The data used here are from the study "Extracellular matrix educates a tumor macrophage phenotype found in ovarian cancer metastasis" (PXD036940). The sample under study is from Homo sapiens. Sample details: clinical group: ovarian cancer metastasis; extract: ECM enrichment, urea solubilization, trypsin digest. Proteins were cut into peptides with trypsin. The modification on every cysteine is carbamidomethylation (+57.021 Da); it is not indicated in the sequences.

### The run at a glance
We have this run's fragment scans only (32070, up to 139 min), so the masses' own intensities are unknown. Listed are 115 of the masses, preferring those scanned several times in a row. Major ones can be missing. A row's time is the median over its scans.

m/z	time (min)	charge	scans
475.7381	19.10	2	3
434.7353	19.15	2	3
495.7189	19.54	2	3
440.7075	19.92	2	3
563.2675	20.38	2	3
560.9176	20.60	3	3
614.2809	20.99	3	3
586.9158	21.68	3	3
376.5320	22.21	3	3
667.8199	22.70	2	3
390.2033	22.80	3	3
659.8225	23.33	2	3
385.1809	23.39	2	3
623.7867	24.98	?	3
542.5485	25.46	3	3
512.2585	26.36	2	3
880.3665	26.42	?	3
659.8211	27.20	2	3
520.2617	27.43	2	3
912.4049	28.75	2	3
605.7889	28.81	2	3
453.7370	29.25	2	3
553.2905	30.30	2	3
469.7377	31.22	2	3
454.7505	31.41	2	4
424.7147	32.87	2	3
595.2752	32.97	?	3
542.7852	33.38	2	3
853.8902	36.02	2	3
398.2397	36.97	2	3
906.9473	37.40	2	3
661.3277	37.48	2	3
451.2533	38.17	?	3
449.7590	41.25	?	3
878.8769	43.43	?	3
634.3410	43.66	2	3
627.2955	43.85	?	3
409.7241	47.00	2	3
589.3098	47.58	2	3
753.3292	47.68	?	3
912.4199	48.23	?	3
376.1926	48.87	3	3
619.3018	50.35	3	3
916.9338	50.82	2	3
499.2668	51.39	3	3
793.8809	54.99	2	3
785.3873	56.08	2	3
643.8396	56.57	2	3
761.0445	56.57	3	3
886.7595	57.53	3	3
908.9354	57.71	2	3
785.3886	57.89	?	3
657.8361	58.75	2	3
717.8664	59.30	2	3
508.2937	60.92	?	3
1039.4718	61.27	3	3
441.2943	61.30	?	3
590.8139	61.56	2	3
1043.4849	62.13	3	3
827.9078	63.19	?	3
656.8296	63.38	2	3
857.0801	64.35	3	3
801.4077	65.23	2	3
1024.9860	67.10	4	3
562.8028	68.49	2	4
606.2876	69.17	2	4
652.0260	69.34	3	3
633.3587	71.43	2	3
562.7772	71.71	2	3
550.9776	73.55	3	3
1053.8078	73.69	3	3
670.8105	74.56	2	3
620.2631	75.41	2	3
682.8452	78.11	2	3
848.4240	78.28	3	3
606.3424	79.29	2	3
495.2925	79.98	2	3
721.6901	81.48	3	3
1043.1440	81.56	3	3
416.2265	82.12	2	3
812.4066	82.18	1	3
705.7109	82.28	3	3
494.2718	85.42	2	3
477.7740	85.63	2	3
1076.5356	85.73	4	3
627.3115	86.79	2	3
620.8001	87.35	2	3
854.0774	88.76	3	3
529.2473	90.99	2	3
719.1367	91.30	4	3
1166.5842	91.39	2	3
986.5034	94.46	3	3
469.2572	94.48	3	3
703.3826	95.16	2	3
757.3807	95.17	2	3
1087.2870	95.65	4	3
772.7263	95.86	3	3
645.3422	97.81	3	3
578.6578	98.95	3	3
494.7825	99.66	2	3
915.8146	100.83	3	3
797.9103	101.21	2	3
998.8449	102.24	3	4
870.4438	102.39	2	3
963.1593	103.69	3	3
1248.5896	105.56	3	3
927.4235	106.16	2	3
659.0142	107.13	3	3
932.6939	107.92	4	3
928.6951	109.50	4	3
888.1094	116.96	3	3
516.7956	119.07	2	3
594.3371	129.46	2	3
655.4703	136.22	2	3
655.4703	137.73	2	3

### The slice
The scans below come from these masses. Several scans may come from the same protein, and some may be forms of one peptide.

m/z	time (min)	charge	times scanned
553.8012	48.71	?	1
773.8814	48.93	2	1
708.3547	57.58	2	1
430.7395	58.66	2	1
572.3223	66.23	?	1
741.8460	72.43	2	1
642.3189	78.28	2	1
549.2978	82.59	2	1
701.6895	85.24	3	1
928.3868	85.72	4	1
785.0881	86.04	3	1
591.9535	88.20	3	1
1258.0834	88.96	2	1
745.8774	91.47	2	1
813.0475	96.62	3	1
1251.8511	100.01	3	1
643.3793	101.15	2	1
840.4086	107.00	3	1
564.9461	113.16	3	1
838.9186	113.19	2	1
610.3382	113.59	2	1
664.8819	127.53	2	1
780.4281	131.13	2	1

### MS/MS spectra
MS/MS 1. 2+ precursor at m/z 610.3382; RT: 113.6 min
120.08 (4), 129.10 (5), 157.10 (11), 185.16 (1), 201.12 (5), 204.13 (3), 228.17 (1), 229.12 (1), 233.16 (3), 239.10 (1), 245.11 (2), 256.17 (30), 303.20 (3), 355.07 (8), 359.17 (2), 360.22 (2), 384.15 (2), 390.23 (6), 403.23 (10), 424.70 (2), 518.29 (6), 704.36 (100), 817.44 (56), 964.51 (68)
Proposed peptide: [Carbamyl]-LVFLGEQSVGK
Estimated confidence: 85%
Close rivals: another sequence or form [15%]
Peak assignments:
| m/z | ion |
|---|---|
| 120.08 | immonium F |
| 129.10 | a1 |
| 157.10 | b1 |
| 204.13 | y2 |
| 228.17 | a2 |
| 256.17 | b2 |
| 303.20 | y3 |
| 390.23 | y4 |
| 403.23 | b3 |
| 518.29 | y5 |
| 704.36 | y7 |
| 817.44 | y8 |
| 964.51 | y9 |

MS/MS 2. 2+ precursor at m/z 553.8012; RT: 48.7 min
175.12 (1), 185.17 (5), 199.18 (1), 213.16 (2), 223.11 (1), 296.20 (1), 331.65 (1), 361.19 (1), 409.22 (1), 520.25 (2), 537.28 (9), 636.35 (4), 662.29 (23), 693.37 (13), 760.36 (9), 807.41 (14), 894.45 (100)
Proposed peptide: VLSNGVQFSR
Estimated confidence: 99%
Close rivals: none
Peak assignments:
| m/z | ion |
|---|---|
| 175.12 | y1 |
| 185.17 | a2 |
| 213.16 | b2 |
| 409.22 | y3 |
| 520.25 | y4-NH3 |
| 537.28 | y4 |
| 636.35 | y5 |
| 693.37 | y6 |
| 807.41 | y7 |
| 894.45 | y8 |

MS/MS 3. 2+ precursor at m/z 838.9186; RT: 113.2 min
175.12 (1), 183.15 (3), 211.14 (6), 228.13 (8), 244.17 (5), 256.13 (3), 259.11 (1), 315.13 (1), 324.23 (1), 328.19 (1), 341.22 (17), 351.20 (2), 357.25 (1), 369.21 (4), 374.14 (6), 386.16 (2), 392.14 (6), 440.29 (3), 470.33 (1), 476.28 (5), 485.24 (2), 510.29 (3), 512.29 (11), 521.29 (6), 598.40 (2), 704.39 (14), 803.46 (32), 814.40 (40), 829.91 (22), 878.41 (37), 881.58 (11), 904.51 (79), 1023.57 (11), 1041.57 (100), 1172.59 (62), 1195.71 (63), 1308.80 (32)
Proposed peptide: EFDLMHTVVESLTR
Estimated confidence: 99%
Close rivals: none
Peak assignments:
| m/z | ion |
|---|---|
| 175.12 | y1 |
| 259.11 | b2-H2O |
| 328.19 | int VVE |
| 374.14 | b3-H2O |
| 392.14 | b3 |
| 476.28 | y4 |
| 512.29 | y9-H2O++ |
| 521.29 | y9++ |
| 704.39 | y6 |
| 803.46 | y7 |
| 829.91 | precursor-H2O++ |
| 904.51 | y8 |
| 1023.57 | y9-H2O |
| 1041.57 | y9 |

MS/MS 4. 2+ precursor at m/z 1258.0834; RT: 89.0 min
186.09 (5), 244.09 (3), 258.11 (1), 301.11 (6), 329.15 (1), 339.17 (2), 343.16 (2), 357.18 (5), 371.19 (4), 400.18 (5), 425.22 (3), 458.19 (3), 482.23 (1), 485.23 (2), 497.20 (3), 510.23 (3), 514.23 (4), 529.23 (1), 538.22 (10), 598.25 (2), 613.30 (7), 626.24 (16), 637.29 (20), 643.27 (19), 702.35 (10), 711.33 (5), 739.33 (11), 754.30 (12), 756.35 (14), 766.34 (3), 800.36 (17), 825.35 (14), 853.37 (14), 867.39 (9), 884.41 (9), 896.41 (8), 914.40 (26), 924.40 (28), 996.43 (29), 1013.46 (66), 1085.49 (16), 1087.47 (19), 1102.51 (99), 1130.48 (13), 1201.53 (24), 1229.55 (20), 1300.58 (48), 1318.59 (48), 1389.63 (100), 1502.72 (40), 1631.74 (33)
Proposed peptide: NADVNELQEIASEPDSTHVYNVA
Estimated confidence: 99%
Close rivals: none
Peak assignments:
| m/z | ion |
|---|---|
| 186.09 | b2 |
| 244.09 | int NE |
| 258.11 | int QE |
| 301.11 | b3 |
| 329.15 | int DVN |
| 339.17 | int NEL-H2O |
| 343.16 | int VNE |
| 357.18 | int NEL |
| 371.19 | int ELQ |
| 400.18 | b4 |
| 425.22 | int STHV |
| 458.19 | int DVNE |
| 485.23 | int NELQ |
| 497.20 | b5-NH3 |
| 514.23 | b5 |
| 538.22 | int PDSTH |
| 626.24 | b6-NH3 |
| 637.29 | int PDSTHV |
| 643.27 | b6 |
| 702.35 | y6 |
| 739.33 | b7-NH3 |
| 756.35 | b7 |
| 867.39 | b8-NH3 |
| 884.41 | b8 |
| 996.43 | b9-NH3 |
| 1013.46 | b9 |
| 1085.49 | y10-NH3 |
| 1102.51 | y10 |
| 1300.58 | y12-H2O |
| 1318.59 | y12 |
| 1389.63 | y13 |
| 1502.72 | y14 |
| 1631.74 | y15 |

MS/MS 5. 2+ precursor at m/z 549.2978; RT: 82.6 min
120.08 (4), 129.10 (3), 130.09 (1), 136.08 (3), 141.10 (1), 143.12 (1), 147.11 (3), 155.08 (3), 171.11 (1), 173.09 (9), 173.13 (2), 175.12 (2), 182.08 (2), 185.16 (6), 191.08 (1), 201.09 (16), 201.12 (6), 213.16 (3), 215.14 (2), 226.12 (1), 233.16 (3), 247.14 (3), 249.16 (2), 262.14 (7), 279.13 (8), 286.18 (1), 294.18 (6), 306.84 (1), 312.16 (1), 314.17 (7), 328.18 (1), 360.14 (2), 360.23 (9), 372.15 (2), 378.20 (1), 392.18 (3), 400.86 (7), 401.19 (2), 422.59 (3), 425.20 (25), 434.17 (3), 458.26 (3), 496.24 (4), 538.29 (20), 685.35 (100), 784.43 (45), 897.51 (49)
Proposed peptide: AELVFLYDK
Estimated confidence: 99%
Close rivals: none
Peak assignments:
| m/z | ion |
|---|---|
| 120.08 | immonium F |
| 129.10 | y1-H2O |
| 130.09 | y1-NH3 |
| 136.08 | immonium Y |
| 147.11 | y1 |
| 173.09 | a2 |
| 185.16 | int LV-CO |
| 201.09 | b2 |
| 213.16 | int LV |
| 247.14 | int VF |
| 262.14 | y2 |
| 286.18 | a3 |
| 314.17 | b3 |
| 360.23 | int LVF |
| 392.18 | int LYD |
| 425.20 | y3 |
| 538.29 | y4 |
| 685.35 | y5 |
| 784.43 | y6 |
| 897.51 | y7 |

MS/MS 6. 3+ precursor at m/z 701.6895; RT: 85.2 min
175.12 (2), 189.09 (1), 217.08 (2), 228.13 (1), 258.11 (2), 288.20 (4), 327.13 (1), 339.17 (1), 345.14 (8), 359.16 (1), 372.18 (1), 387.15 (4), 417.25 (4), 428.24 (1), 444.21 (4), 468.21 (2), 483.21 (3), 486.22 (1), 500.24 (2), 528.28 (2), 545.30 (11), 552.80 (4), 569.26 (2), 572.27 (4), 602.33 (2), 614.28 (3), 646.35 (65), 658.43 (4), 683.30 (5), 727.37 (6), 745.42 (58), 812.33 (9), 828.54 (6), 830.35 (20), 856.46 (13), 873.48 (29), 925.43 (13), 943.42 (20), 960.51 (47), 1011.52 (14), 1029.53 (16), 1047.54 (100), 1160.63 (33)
Proposed peptide: SEQVQEELLSSQVTQELR
Estimated confidence: 99%
Close rivals: none
Peak assignments:
| m/z | ion |
|---|---|
| 175.12 | y1 |
| 189.09 | a2 |
| 217.08 | b2 |
| 228.13 | int QV |
| 258.11 | int EQ |
| 288.20 | y2 |
| 327.13 | b3-H2O |
| 345.14 | b3 |
| 359.16 | int TQE |
| 372.18 | int EEL |
| 387.15 | int QEE |
| 417.25 | y3 |
| 428.24 | y7-H2O++ |
| 444.21 | b4 |
| 486.22 | int VQEE |
| 500.24 | int QEEL |
| 528.28 | y4-NH3 |
| 545.30 | y4 |
| 572.27 | b5 |
| 646.35 | y5 |
| 683.30 | b6-H2O |
| 745.42 | y6 |
| 830.35 | b7 |
| 856.46 | y7-NH3 |
| 873.48 | y7 |
| 925.43 | b8-H2O |
| 960.51 | y8 |
| 1029.53 | y9-H2O |
| 1047.54 | y9 |
| 1160.63 | y10 |

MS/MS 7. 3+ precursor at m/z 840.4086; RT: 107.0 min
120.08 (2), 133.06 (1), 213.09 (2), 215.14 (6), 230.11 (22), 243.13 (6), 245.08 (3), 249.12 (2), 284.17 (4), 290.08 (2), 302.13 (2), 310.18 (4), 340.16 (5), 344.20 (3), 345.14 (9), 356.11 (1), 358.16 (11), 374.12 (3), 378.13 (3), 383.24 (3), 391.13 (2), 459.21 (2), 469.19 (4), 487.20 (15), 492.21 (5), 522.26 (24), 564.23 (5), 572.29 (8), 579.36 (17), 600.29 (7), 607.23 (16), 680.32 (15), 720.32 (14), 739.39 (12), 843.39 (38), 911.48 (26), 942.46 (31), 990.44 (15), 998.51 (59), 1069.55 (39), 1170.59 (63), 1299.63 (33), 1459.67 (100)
Proposed peptide: IEDELITFVCETASATCPVVHK
Estimated confidence: 99%
Close rivals: none
Peak assignments:
| m/z | ion |
|---|---|
| 120.08 | immonium F |
| 215.14 | a2 |
| 230.11 | int ASA |
| 243.13 | b2 |
| 245.08 | int ED |
| 249.12 | int TF |
| 284.17 | y2 |
| 290.08 | int CE |
| 302.13 | int ETA |
| 356.11 | int EDE-H2O |
| 358.16 | b3 |
| 374.12 | int EDE |
| 383.24 | y3 |
| 391.13 | int CET |
| 459.21 | a4 |
| 469.19 | b4-H2O |
| 487.20 | b4 |
| 572.29 | a5 |
| 579.36 | y5 |
| 600.29 | b5 |
| 739.39 | y6 |
| 911.48 | y8 |
| 998.51 | y9 |
| 1069.55 | y10 |
| 1170.59 | y11 |
| 1299.63 | y12 |
| 1459.67 | y13 |

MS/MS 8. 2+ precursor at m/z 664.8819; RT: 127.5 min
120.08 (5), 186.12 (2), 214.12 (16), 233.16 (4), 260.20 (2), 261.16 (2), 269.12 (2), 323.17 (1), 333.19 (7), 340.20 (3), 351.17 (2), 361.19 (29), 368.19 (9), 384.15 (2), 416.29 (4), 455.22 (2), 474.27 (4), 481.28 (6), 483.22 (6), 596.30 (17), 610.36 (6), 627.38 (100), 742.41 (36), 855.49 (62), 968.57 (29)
Proposed peptide: [Carbamyl]-GLFIIDPNGVIK
Estimated confidence: 85%
Close rivals: another sequence or form [15%]
Peak assignments:
| m/z | ion |
|---|---|
| 120.08 | immonium F |
| 186.12 | a2 |
| 214.12 | b2 |
| 233.16 | int LF-CO |
| 260.20 | y2 |
| 261.16 | int LF |
| 269.12 | int PNG |
| 333.19 | a3 |
| 361.19 | b3 |
| 368.19 | int PNGV |
| 384.15 | int DPNG |
| 416.29 | y4 |
| 474.27 | b4 |
| 481.28 | int PNGVI |
| 610.36 | y6-NH3 |
| 627.38 | y6 |
| 742.41 | y7 |
| 855.49 | y8 |
| 968.57 | y9 |

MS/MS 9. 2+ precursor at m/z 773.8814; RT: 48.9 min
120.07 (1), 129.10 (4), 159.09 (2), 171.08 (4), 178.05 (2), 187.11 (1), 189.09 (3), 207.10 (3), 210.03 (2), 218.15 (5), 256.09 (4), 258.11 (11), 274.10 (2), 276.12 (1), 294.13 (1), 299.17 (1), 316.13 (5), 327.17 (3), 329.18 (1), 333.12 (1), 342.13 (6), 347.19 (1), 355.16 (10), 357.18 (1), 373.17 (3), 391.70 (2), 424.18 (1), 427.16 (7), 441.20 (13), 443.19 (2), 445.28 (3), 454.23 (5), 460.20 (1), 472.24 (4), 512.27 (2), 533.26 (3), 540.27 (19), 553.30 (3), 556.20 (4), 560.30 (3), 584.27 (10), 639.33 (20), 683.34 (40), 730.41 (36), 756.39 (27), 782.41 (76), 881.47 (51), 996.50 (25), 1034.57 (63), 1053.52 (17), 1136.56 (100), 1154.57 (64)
Proposed peptide: GGKPDEVVVDGTVSST
Estimated confidence: 99%
Close rivals: none
Peak assignments:
| m/z | ion |
|---|---|
| 120.07 | y1 |
| 187.11 | int VS |
| 189.09 | y2-H2O |
| 207.10 | y2 |
| 256.09 | int DGT-H2O |
| 274.10 | int DGT |
| 276.12 | y3-H2O |
| 294.13 | y3 |
| 342.13 | int PDE |
| 373.17 | int VDGT |
| 391.70 | b8++ |
| 441.20 | int PDEV |
| 540.27 | int PDEVV |
| 584.27 | b6 |
| 683.34 | b7 |
| 782.41 | b8 |
| 881.47 | b9 |
| 996.50 | b10 |
| 1053.52 | b11 |
| 1136.56 | b12-H2O |
| 1154.57 | b12 |

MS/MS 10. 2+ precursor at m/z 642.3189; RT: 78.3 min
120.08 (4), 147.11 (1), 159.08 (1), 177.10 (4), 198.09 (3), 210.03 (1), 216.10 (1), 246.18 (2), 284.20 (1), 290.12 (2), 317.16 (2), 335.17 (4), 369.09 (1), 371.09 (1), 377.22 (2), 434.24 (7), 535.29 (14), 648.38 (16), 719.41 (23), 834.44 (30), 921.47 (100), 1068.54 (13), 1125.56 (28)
Proposed peptide: ASGFSDALTGMVK
Estimated confidence: 99%
Close rivals: none
Peak assignments:
| m/z | ion |
|---|---|
| 120.08 | immonium F |
| 147.11 | y1 |
| 159.08 | b2 |
| 198.09 | b3-H2O |
| 216.10 | b3 |
| 246.18 | y2 |
| 290.12 | int TGM |
| 377.22 | y3 |
| 434.24 | y4 |
| 535.29 | y5 |
| 648.38 | y6 |
| 719.41 | y7 |
| 834.44 | y8 |
| 921.47 | y9 |
| 1068.54 | y10 |
| 1125.56 | y11 |

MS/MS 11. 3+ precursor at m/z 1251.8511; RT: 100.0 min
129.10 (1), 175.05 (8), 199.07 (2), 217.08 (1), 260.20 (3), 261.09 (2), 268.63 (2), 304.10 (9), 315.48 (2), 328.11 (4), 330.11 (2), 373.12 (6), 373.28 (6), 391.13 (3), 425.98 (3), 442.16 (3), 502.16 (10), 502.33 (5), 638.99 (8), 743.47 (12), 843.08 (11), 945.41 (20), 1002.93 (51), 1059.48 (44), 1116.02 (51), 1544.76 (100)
Proposed peptide: [Carbamyl]-MESEGGADDSAEEGDLLDDDDNEDRGDDQLELIK
Estimated confidence: 40%
Close rivals: another sequence or form [60%]
Peak assignments:
| m/z | ion |
|---|---|
| 129.10 | y1-H2O |
| 175.05 | b1 |
| 199.07 | int ES-H2O |
| 217.08 | int ES |
| 260.20 | y2 |
| 304.10 | b2 |
| 373.12 | b3-H2O |
| 373.28 | y3 |
| 391.13 | b3 |
| 502.16 | b4-H2O |
| 502.33 | y4 |
| 743.47 | y6 |
| 945.41 | y16++ |
| 1002.93 | y17++ |
| 1059.48 | y18++ |
| 1116.02 | y19++ |
| 1544.76 | y13 |

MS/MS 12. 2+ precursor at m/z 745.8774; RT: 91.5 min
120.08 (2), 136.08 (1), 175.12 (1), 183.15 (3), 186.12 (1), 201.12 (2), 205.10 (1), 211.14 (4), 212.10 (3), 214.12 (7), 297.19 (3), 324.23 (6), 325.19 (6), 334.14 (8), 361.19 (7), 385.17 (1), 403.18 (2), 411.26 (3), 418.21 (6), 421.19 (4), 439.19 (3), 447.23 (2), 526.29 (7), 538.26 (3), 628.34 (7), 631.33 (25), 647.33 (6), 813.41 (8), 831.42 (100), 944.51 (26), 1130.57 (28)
Proposed peptide: [Carbamyl]-AVFGELPSGGGTVEK
Estimated confidence: 40%
Close rivals: another sequence or form [60%]
Peak assignments:
| m/z | ion |
|---|---|
| 120.08 | immonium F |
| 183.15 | int LP-CO |
| 186.12 | a2 |
| 201.12 | int TV |
| 205.10 | int FG |
| 211.14 | int LP |
| 214.12 | b2 |
| 334.14 | int FGE |
| 361.19 | b3 |
| 418.21 | b4 |
| 447.23 | int FGEL |
| 647.33 | y7 |
| 813.41 | y9-H2O |
| 831.42 | y9 |
| 944.51 | y10 |
| 1130.57 | y12 |

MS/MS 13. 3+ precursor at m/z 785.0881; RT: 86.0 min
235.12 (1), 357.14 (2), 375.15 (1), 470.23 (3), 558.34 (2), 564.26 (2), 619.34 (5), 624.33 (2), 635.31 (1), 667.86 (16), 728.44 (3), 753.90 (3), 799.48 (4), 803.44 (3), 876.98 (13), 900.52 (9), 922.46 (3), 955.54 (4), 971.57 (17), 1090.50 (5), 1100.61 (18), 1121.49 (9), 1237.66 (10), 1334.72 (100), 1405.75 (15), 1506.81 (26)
Proposed peptide: ISGETIFVTAPHEATAGIIGVNR
Estimated confidence: 99%
Close rivals: none
Peak assignments:
| m/z | ion |
|---|---|
| 235.12 | int PH |
| 375.15 | int SGET |
| 470.23 | b5-H2O |
| 558.34 | y5 |
| 619.34 | y12++ |
| 667.86 | y13++ |
| 728.44 | y7 |
| 753.90 | y15++ |
| 799.48 | y8 |
| 803.44 | y16++ |
| 876.98 | y17++ |
| 900.52 | y9 |
| 971.57 | y10 |
| 1100.61 | y11 |
| 1237.66 | y12 |
| 1334.72 | y13 |
| 1405.75 | y14 |
| 1506.81 | y15 |

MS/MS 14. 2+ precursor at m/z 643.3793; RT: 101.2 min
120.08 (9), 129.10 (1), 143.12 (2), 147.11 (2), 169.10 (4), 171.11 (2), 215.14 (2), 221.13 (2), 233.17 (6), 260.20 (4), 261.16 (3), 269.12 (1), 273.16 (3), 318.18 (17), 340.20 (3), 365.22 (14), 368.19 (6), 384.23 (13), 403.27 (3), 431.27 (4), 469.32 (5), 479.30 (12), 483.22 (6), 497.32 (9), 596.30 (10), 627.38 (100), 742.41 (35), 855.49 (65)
Against scan 8, this peptide measures about 43.01 Da lighter. The peaks in common include scan 8's y2, y6, y7 and y8. Shifted by that mass: that scan's b2 to 171.11, b3 to 318.18, b4 to 431.27.
Proposed peptide: GLFIIDPNGVIK
Estimated confidence: 99%
Close rivals: none
Peak assignments:
| m/z | ion |
|---|---|
| 120.08 | immonium F |
| 129.10 | y1-H2O |
| 143.12 | a2 |
| 147.11 | y1 |
| 171.11 | b2 |
| 233.17 | int LF-CO |
| 260.20 | y2 |
| 261.16 | int LF |
| 269.12 | int PNG |
| 318.18 | b3 |
| 368.19 | int PNGV |
| 403.27 | a4 |
| 431.27 | b4 |
| 627.38 | y6 |
| 742.41 | y7 |
| 855.49 | y8 |

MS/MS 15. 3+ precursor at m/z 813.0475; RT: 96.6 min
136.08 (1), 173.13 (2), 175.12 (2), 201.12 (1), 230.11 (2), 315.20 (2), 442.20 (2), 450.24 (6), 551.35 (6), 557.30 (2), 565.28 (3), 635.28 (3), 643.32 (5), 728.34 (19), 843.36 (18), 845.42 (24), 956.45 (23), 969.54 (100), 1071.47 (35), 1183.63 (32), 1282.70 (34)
Proposed peptide: EHPSPSPLLSSSFDLDYDFQR
Estimated confidence: 90%
Close rivals: none
Peak assignments:
| m/z | ion |
|---|---|
| 136.08 | immonium Y |
| 173.13 | int LS-CO |
| 175.12 | y1 |
| 201.12 | int LS |
| 450.24 | y3 |
| 565.28 | y4 |
| 635.28 | b6 |
| 728.34 | y5 |
| 843.36 | y6 |
| 845.42 | b8 |
| 956.45 | y7 |
| 1071.47 | y8 |

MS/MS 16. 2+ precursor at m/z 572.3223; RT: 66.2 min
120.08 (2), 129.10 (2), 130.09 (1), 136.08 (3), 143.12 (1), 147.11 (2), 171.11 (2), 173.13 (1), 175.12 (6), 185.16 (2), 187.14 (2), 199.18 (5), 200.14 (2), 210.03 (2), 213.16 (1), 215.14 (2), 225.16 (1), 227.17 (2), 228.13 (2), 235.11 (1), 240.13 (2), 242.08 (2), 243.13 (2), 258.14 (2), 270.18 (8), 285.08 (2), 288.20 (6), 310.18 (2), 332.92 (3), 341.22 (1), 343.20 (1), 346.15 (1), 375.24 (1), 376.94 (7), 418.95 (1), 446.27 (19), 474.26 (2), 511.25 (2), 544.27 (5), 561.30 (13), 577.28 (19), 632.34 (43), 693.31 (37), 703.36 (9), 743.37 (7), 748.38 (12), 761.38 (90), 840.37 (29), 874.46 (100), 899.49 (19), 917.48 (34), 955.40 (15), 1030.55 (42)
Proposed peptide: LGVLEADSAIR
Estimated confidence: 99%
Close rivals: none
Peak assignments:
| m/z | ion |
|---|---|
| 143.12 | a2 |
| 171.11 | b2 |
| 175.12 | y1 |
| 185.16 | int VL-CO |
| 213.16 | int VL |
| 215.14 | int LE-CO |
| 243.13 | int LE |
| 270.18 | b3 |
| 288.20 | y2 |
| 446.27 | y4 |
| 544.27 | y5-NH3 |
| 561.30 | y5 |
| 632.34 | y6 |
| 743.37 | y7-H2O |
| 761.38 | y7 |
| 874.46 | y8 |
| 1030.55 | y10 |

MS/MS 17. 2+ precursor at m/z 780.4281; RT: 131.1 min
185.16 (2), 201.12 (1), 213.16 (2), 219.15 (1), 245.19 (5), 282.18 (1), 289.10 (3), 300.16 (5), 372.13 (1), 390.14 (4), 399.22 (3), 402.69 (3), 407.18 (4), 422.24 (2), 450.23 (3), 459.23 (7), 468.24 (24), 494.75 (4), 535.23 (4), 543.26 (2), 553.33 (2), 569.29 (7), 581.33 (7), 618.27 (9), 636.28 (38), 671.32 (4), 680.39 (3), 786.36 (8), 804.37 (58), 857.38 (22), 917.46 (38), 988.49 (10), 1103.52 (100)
Proposed peptide: FVCQTPAIADIVIL
Estimated confidence: 99%
Close rivals: none
Peak assignments:
| m/z | ion |
|---|---|
| 185.16 | int IV-CO |
| 213.16 | int IV |
| 219.15 | a2 |
| 245.19 | y2 |
| 282.18 | int PAI |
| 289.10 | int CQ |
| 300.16 | int IAD |
| 372.13 | int CQT-H2O |
| 390.14 | int CQT |
| 399.22 | int ADIV |
| 407.18 | b3 |
| 468.24 | int PAIAD |
| 535.23 | b4 |
| 581.33 | int PAIADI |
| 618.27 | b5-H2O |
| 636.28 | b5 |
| 786.36 | b7-H2O |
| 804.37 | b7 |
| 917.46 | b8 |
| 988.49 | b9 |
| 1103.52 | b10 |

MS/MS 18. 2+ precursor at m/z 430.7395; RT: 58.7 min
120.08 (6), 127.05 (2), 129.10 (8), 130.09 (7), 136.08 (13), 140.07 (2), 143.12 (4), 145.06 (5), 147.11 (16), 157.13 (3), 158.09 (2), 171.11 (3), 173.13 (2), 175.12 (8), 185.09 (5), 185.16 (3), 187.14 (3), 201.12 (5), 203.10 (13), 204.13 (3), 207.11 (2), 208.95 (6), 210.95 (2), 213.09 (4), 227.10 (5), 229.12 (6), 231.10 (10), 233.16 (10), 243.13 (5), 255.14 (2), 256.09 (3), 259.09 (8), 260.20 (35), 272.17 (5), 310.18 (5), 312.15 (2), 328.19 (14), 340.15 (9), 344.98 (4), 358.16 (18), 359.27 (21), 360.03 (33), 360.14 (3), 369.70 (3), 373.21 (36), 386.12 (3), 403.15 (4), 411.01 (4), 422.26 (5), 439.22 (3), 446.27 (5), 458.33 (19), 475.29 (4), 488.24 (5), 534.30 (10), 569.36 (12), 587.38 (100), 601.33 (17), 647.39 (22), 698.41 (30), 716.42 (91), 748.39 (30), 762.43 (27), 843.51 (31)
Proposed peptide: [Carbamyl]-TEEVVLK
Estimated confidence: 85%
Close rivals: another sequence or form [15%]
Peak assignments:
| m/z | ion |
|---|---|
| 129.10 | y1-H2O |
| 130.09 | y1-NH3 |
| 145.06 | b1 |
| 147.11 | y1 |
| 231.10 | int EE-CO |
| 256.09 | b2-H2O |
| 259.09 | int EE |
| 260.20 | y2 |
| 310.18 | int EVV-H2O |
| 328.19 | int EVV |
| 340.15 | int EEV-H2O |
| 358.16 | int EEV |
| 359.27 | y3 |
| 403.15 | b3 |
| 458.33 | y4 |
| 569.36 | y5-H2O |
| 587.38 | y5 |
| 698.41 | y6-H2O |
| 716.42 | y6 |

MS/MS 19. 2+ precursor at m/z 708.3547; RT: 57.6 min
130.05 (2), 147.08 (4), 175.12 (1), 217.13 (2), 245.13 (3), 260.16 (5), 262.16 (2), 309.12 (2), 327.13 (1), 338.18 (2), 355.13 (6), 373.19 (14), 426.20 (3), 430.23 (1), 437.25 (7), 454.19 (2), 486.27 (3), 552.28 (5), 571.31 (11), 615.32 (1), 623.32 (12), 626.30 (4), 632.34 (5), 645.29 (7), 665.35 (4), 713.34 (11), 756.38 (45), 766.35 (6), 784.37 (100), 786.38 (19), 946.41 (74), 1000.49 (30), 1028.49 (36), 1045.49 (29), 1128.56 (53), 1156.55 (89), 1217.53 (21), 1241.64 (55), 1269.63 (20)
Proposed peptide: SRGPGGNSAPFQLQ
Estimated confidence: 90%
Close rivals: none
Peak assignments:
| m/z | ion |
|---|---|
| 130.05 | y1-NH3 |
| 147.08 | y1 |
| 217.13 | int PF-CO |
| 245.13 | int PF |
| 260.16 | y2 |
| 373.19 | int PFQ |
| 486.27 | int PFQL |
| 615.32 | y5-NH3 |
| 626.30 | b7 |
| 632.34 | y5 |
| 713.34 | b8 |
| 756.38 | a9 |
| 766.35 | b9-H2O |
| 784.37 | b9 |
| 1000.49 | a11 |
| 1028.49 | b11 |
| 1128.56 | a12 |
| 1156.55 | b12 |
| 1241.64 | a13 |
| 1269.63 | b13 |

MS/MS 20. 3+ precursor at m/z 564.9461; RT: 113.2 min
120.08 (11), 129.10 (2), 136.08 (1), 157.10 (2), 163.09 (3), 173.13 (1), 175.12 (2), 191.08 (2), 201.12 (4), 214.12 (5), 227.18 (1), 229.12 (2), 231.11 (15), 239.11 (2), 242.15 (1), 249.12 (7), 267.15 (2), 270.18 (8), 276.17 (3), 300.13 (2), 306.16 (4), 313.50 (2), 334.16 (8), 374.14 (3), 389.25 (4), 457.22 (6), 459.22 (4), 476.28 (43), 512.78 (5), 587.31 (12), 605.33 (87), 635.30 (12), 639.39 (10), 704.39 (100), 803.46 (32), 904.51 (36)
Compared with scan 3, the neutral mass is about 15.99 Da heavier. Recurring here: that scan's y1, y4, y6, y7 and y8.
Proposed peptide: EFDLM[Oxidation]HTVVESLTR
Estimated confidence: 95%
Close rivals: none
Peak assignments:
| m/z | ion |
|---|---|
| 120.08 | immonium F |
| 173.13 | int TV-CO |
| 175.12 | y1 |
| 201.12 | int TV |
| 229.12 | int DL |
| 239.11 | int HT |
| 249.12 | a2 |
| 276.17 | y2 |
| 374.14 | b3-H2O |
| 389.25 | y3 |
| 476.28 | y4 |
| 512.78 | y9-NH3++ |
| 587.31 | y5-H2O |
| 605.33 | y5 |
| 704.39 | y6 |
| 803.46 | y7 |
| 904.51 | y8 |

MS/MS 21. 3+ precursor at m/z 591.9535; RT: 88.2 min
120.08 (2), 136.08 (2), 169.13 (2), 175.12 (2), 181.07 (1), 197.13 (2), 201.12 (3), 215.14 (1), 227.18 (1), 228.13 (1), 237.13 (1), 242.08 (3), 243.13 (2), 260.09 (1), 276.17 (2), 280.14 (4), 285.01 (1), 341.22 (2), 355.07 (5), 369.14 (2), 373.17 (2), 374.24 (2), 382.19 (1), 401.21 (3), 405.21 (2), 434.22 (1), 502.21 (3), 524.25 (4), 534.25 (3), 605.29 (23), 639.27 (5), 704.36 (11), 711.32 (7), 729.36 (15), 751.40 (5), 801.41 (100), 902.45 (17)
Proposed peptide: [Carbamyl]-SELEEQLTPVAEETR
Estimated confidence: 85%
Close rivals: another sequence or form [15%]
Peak assignments:
| m/z | ion |
|---|---|
| 169.13 | int PV-CO |
| 175.12 | y1 |
| 197.13 | int PV |
| 215.14 | int LT |
| 242.08 | b2-H2O |
| 243.13 | int EL |
| 260.09 | b2 |
| 276.17 | y2 |
| 373.17 | b3 |
| 401.21 | y7++ |
| 405.21 | y3 |
| 502.21 | b4 |
| 534.25 | y4 |
| 605.29 | y5 |
| 704.36 | y6 |
| 801.41 | y7 |
| 902.45 | y8 |

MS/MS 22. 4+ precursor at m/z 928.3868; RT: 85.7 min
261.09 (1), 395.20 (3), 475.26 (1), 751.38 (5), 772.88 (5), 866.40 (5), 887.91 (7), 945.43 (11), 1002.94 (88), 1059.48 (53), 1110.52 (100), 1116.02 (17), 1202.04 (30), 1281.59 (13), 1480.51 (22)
Proposed peptide: MESEGGADDSAEEGDLLDDDDNEDRGDDQLELIK
Estimated confidence: 60%
Close rivals: another sequence or form [40%]
Peak assignments:
| m/z | ion |
|---|---|
| 261.09 | b2 |
| 772.88 | y13++ |
| 887.91 | y15++ |
| 945.43 | y16++ |
| 1002.94 | y17++ |
| 1059.48 | y18++ |
| 1116.02 | y19++ |
| 1202.04 | y21++ |
| 1480.51 | b15 |

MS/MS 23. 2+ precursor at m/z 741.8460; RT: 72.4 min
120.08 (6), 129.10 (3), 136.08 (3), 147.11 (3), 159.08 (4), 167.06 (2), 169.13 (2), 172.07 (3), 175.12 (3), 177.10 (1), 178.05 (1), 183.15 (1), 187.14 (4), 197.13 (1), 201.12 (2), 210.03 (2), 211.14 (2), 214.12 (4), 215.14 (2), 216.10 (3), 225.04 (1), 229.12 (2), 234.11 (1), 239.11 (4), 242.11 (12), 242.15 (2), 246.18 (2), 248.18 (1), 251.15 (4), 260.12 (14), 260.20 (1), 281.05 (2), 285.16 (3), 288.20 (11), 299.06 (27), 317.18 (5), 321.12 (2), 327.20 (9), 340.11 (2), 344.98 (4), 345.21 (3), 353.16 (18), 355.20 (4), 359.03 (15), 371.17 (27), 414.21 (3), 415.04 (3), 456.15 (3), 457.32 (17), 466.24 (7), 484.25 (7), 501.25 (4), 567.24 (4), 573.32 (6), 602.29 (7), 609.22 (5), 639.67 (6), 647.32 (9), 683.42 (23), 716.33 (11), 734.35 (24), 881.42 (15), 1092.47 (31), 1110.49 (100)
Proposed peptide: TGTINDFSYLHTN
Estimated confidence: 99%
Close rivals: none
Peak assignments:
| m/z | ion |
|---|---|
| 120.08 | immonium F |
| 136.08 | immonium Y |
| 159.08 | b2 |
| 187.14 | int TI-CO |
| 197.13 | int TI-H2O |
| 215.14 | int TI |
| 216.10 | y2-H2O |
| 234.11 | y2 |
| 239.11 | int HT |
| 242.11 | b3-H2O |
| 251.15 | int LH |
| 260.12 | b3 |
| 353.16 | y3-H2O |
| 355.20 | b4-H2O |
| 371.17 | y3 |
| 414.21 | int YLH |
| 466.24 | y4-H2O |
| 484.25 | y4 |
| 501.25 | int SYLH |
| 647.32 | y5 |
| 716.33 | y6-H2O |
| 734.35 | y6 |
| 881.42 | y7 |
| 1092.47 | y9-H2O |
| 1110.49 | y9 |

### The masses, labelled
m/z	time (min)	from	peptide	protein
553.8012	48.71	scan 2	VLSNGVQFSR	GALM
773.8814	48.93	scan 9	GGKPDEVVVDGTVSST	COL14A1
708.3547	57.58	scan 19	SRGPGGNSAPFQLQ	COL14A1
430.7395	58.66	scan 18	[Carbamyl]-TEEVVLK	COL14A1 (or a close relative)
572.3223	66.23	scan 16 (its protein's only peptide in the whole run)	LGVLEADSAIR	C11orf68 (rests on one peptide)
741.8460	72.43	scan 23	TGTINDFSYLHTN	AEBP1
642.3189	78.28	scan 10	ASGFSDALTGMVK	COL14A1
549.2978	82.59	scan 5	AELVFLYDK	CLTC (or a close relative)
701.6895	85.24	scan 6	SEQVQEELLSSQVTQELR	APOE
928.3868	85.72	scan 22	MESEGGADDSAEEGDLLDDDDNEDRGDDQLELIK (uncertain)	HNRNPC, if the peptide is right
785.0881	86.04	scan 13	ISGETIFVTAPHEATAGIIGVNR	CLTC
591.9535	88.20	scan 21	[Carbamyl]-SELEEQLTPVAEETR	APOE
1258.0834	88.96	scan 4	NADVNELQEIASEPDSTHVYNVA	COL14A1
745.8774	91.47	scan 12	[Carbamyl]-AVFGELPSGGGTVEK (only a guess)	GALM, if the peptide is right
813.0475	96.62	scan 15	EHPSPSPLLSSSFDLDYDFQR	HNRNPC
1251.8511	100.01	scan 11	[Carbamyl]-MESEGGADDSAEEGDLLDDDDNEDRGDDQLELIK (only a guess)	HNRNPC, if the peptide is right
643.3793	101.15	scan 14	GLFIIDPNGVIK	PRDX3
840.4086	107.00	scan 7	IEDELITFVCETASATCPVVHK	COL14A1
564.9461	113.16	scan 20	EFDLM[Oxidation]HTVVESLTR	COL14A1
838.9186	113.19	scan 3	EFDLMHTVVESLTR	COL14A1
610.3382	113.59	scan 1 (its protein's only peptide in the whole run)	[Carbamyl]-LVFLGEQSVGK	RAB6A (or a close relative) (rests on one peptide)
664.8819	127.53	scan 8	[Carbamyl]-GLFIIDPNGVIK	PRDX3
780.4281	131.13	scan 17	FVCQTPAIADIVIL	COL14A1

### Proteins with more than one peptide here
- Scans 3, 4, 7, 9, 10, 17, 18, 19 and 20: 8 peptides of Collagen alpha-1(XIV) chain (COL14A1, Q05707). These scans cover residues 149-162, 296-332, 392-407, 666-672, 904-916, 1201-1222 and 1403-1416 of its 1796 residues. 1 of the peptides could also come from a close relative.
- Scans 5 and 13: 2 peptides of Clathrin heavy chain 1 (CLTC, Q00610). These scans cover residues 298-320 and 1359-1367 of its 1675 residues. 1 of the peptides could also come from a close relative.
- Scans 6 and 21: 2 peptides of Apolipoprotein E (APOE, P02649). These scans cover residues 62-79 and 94-108 of its 317 residues.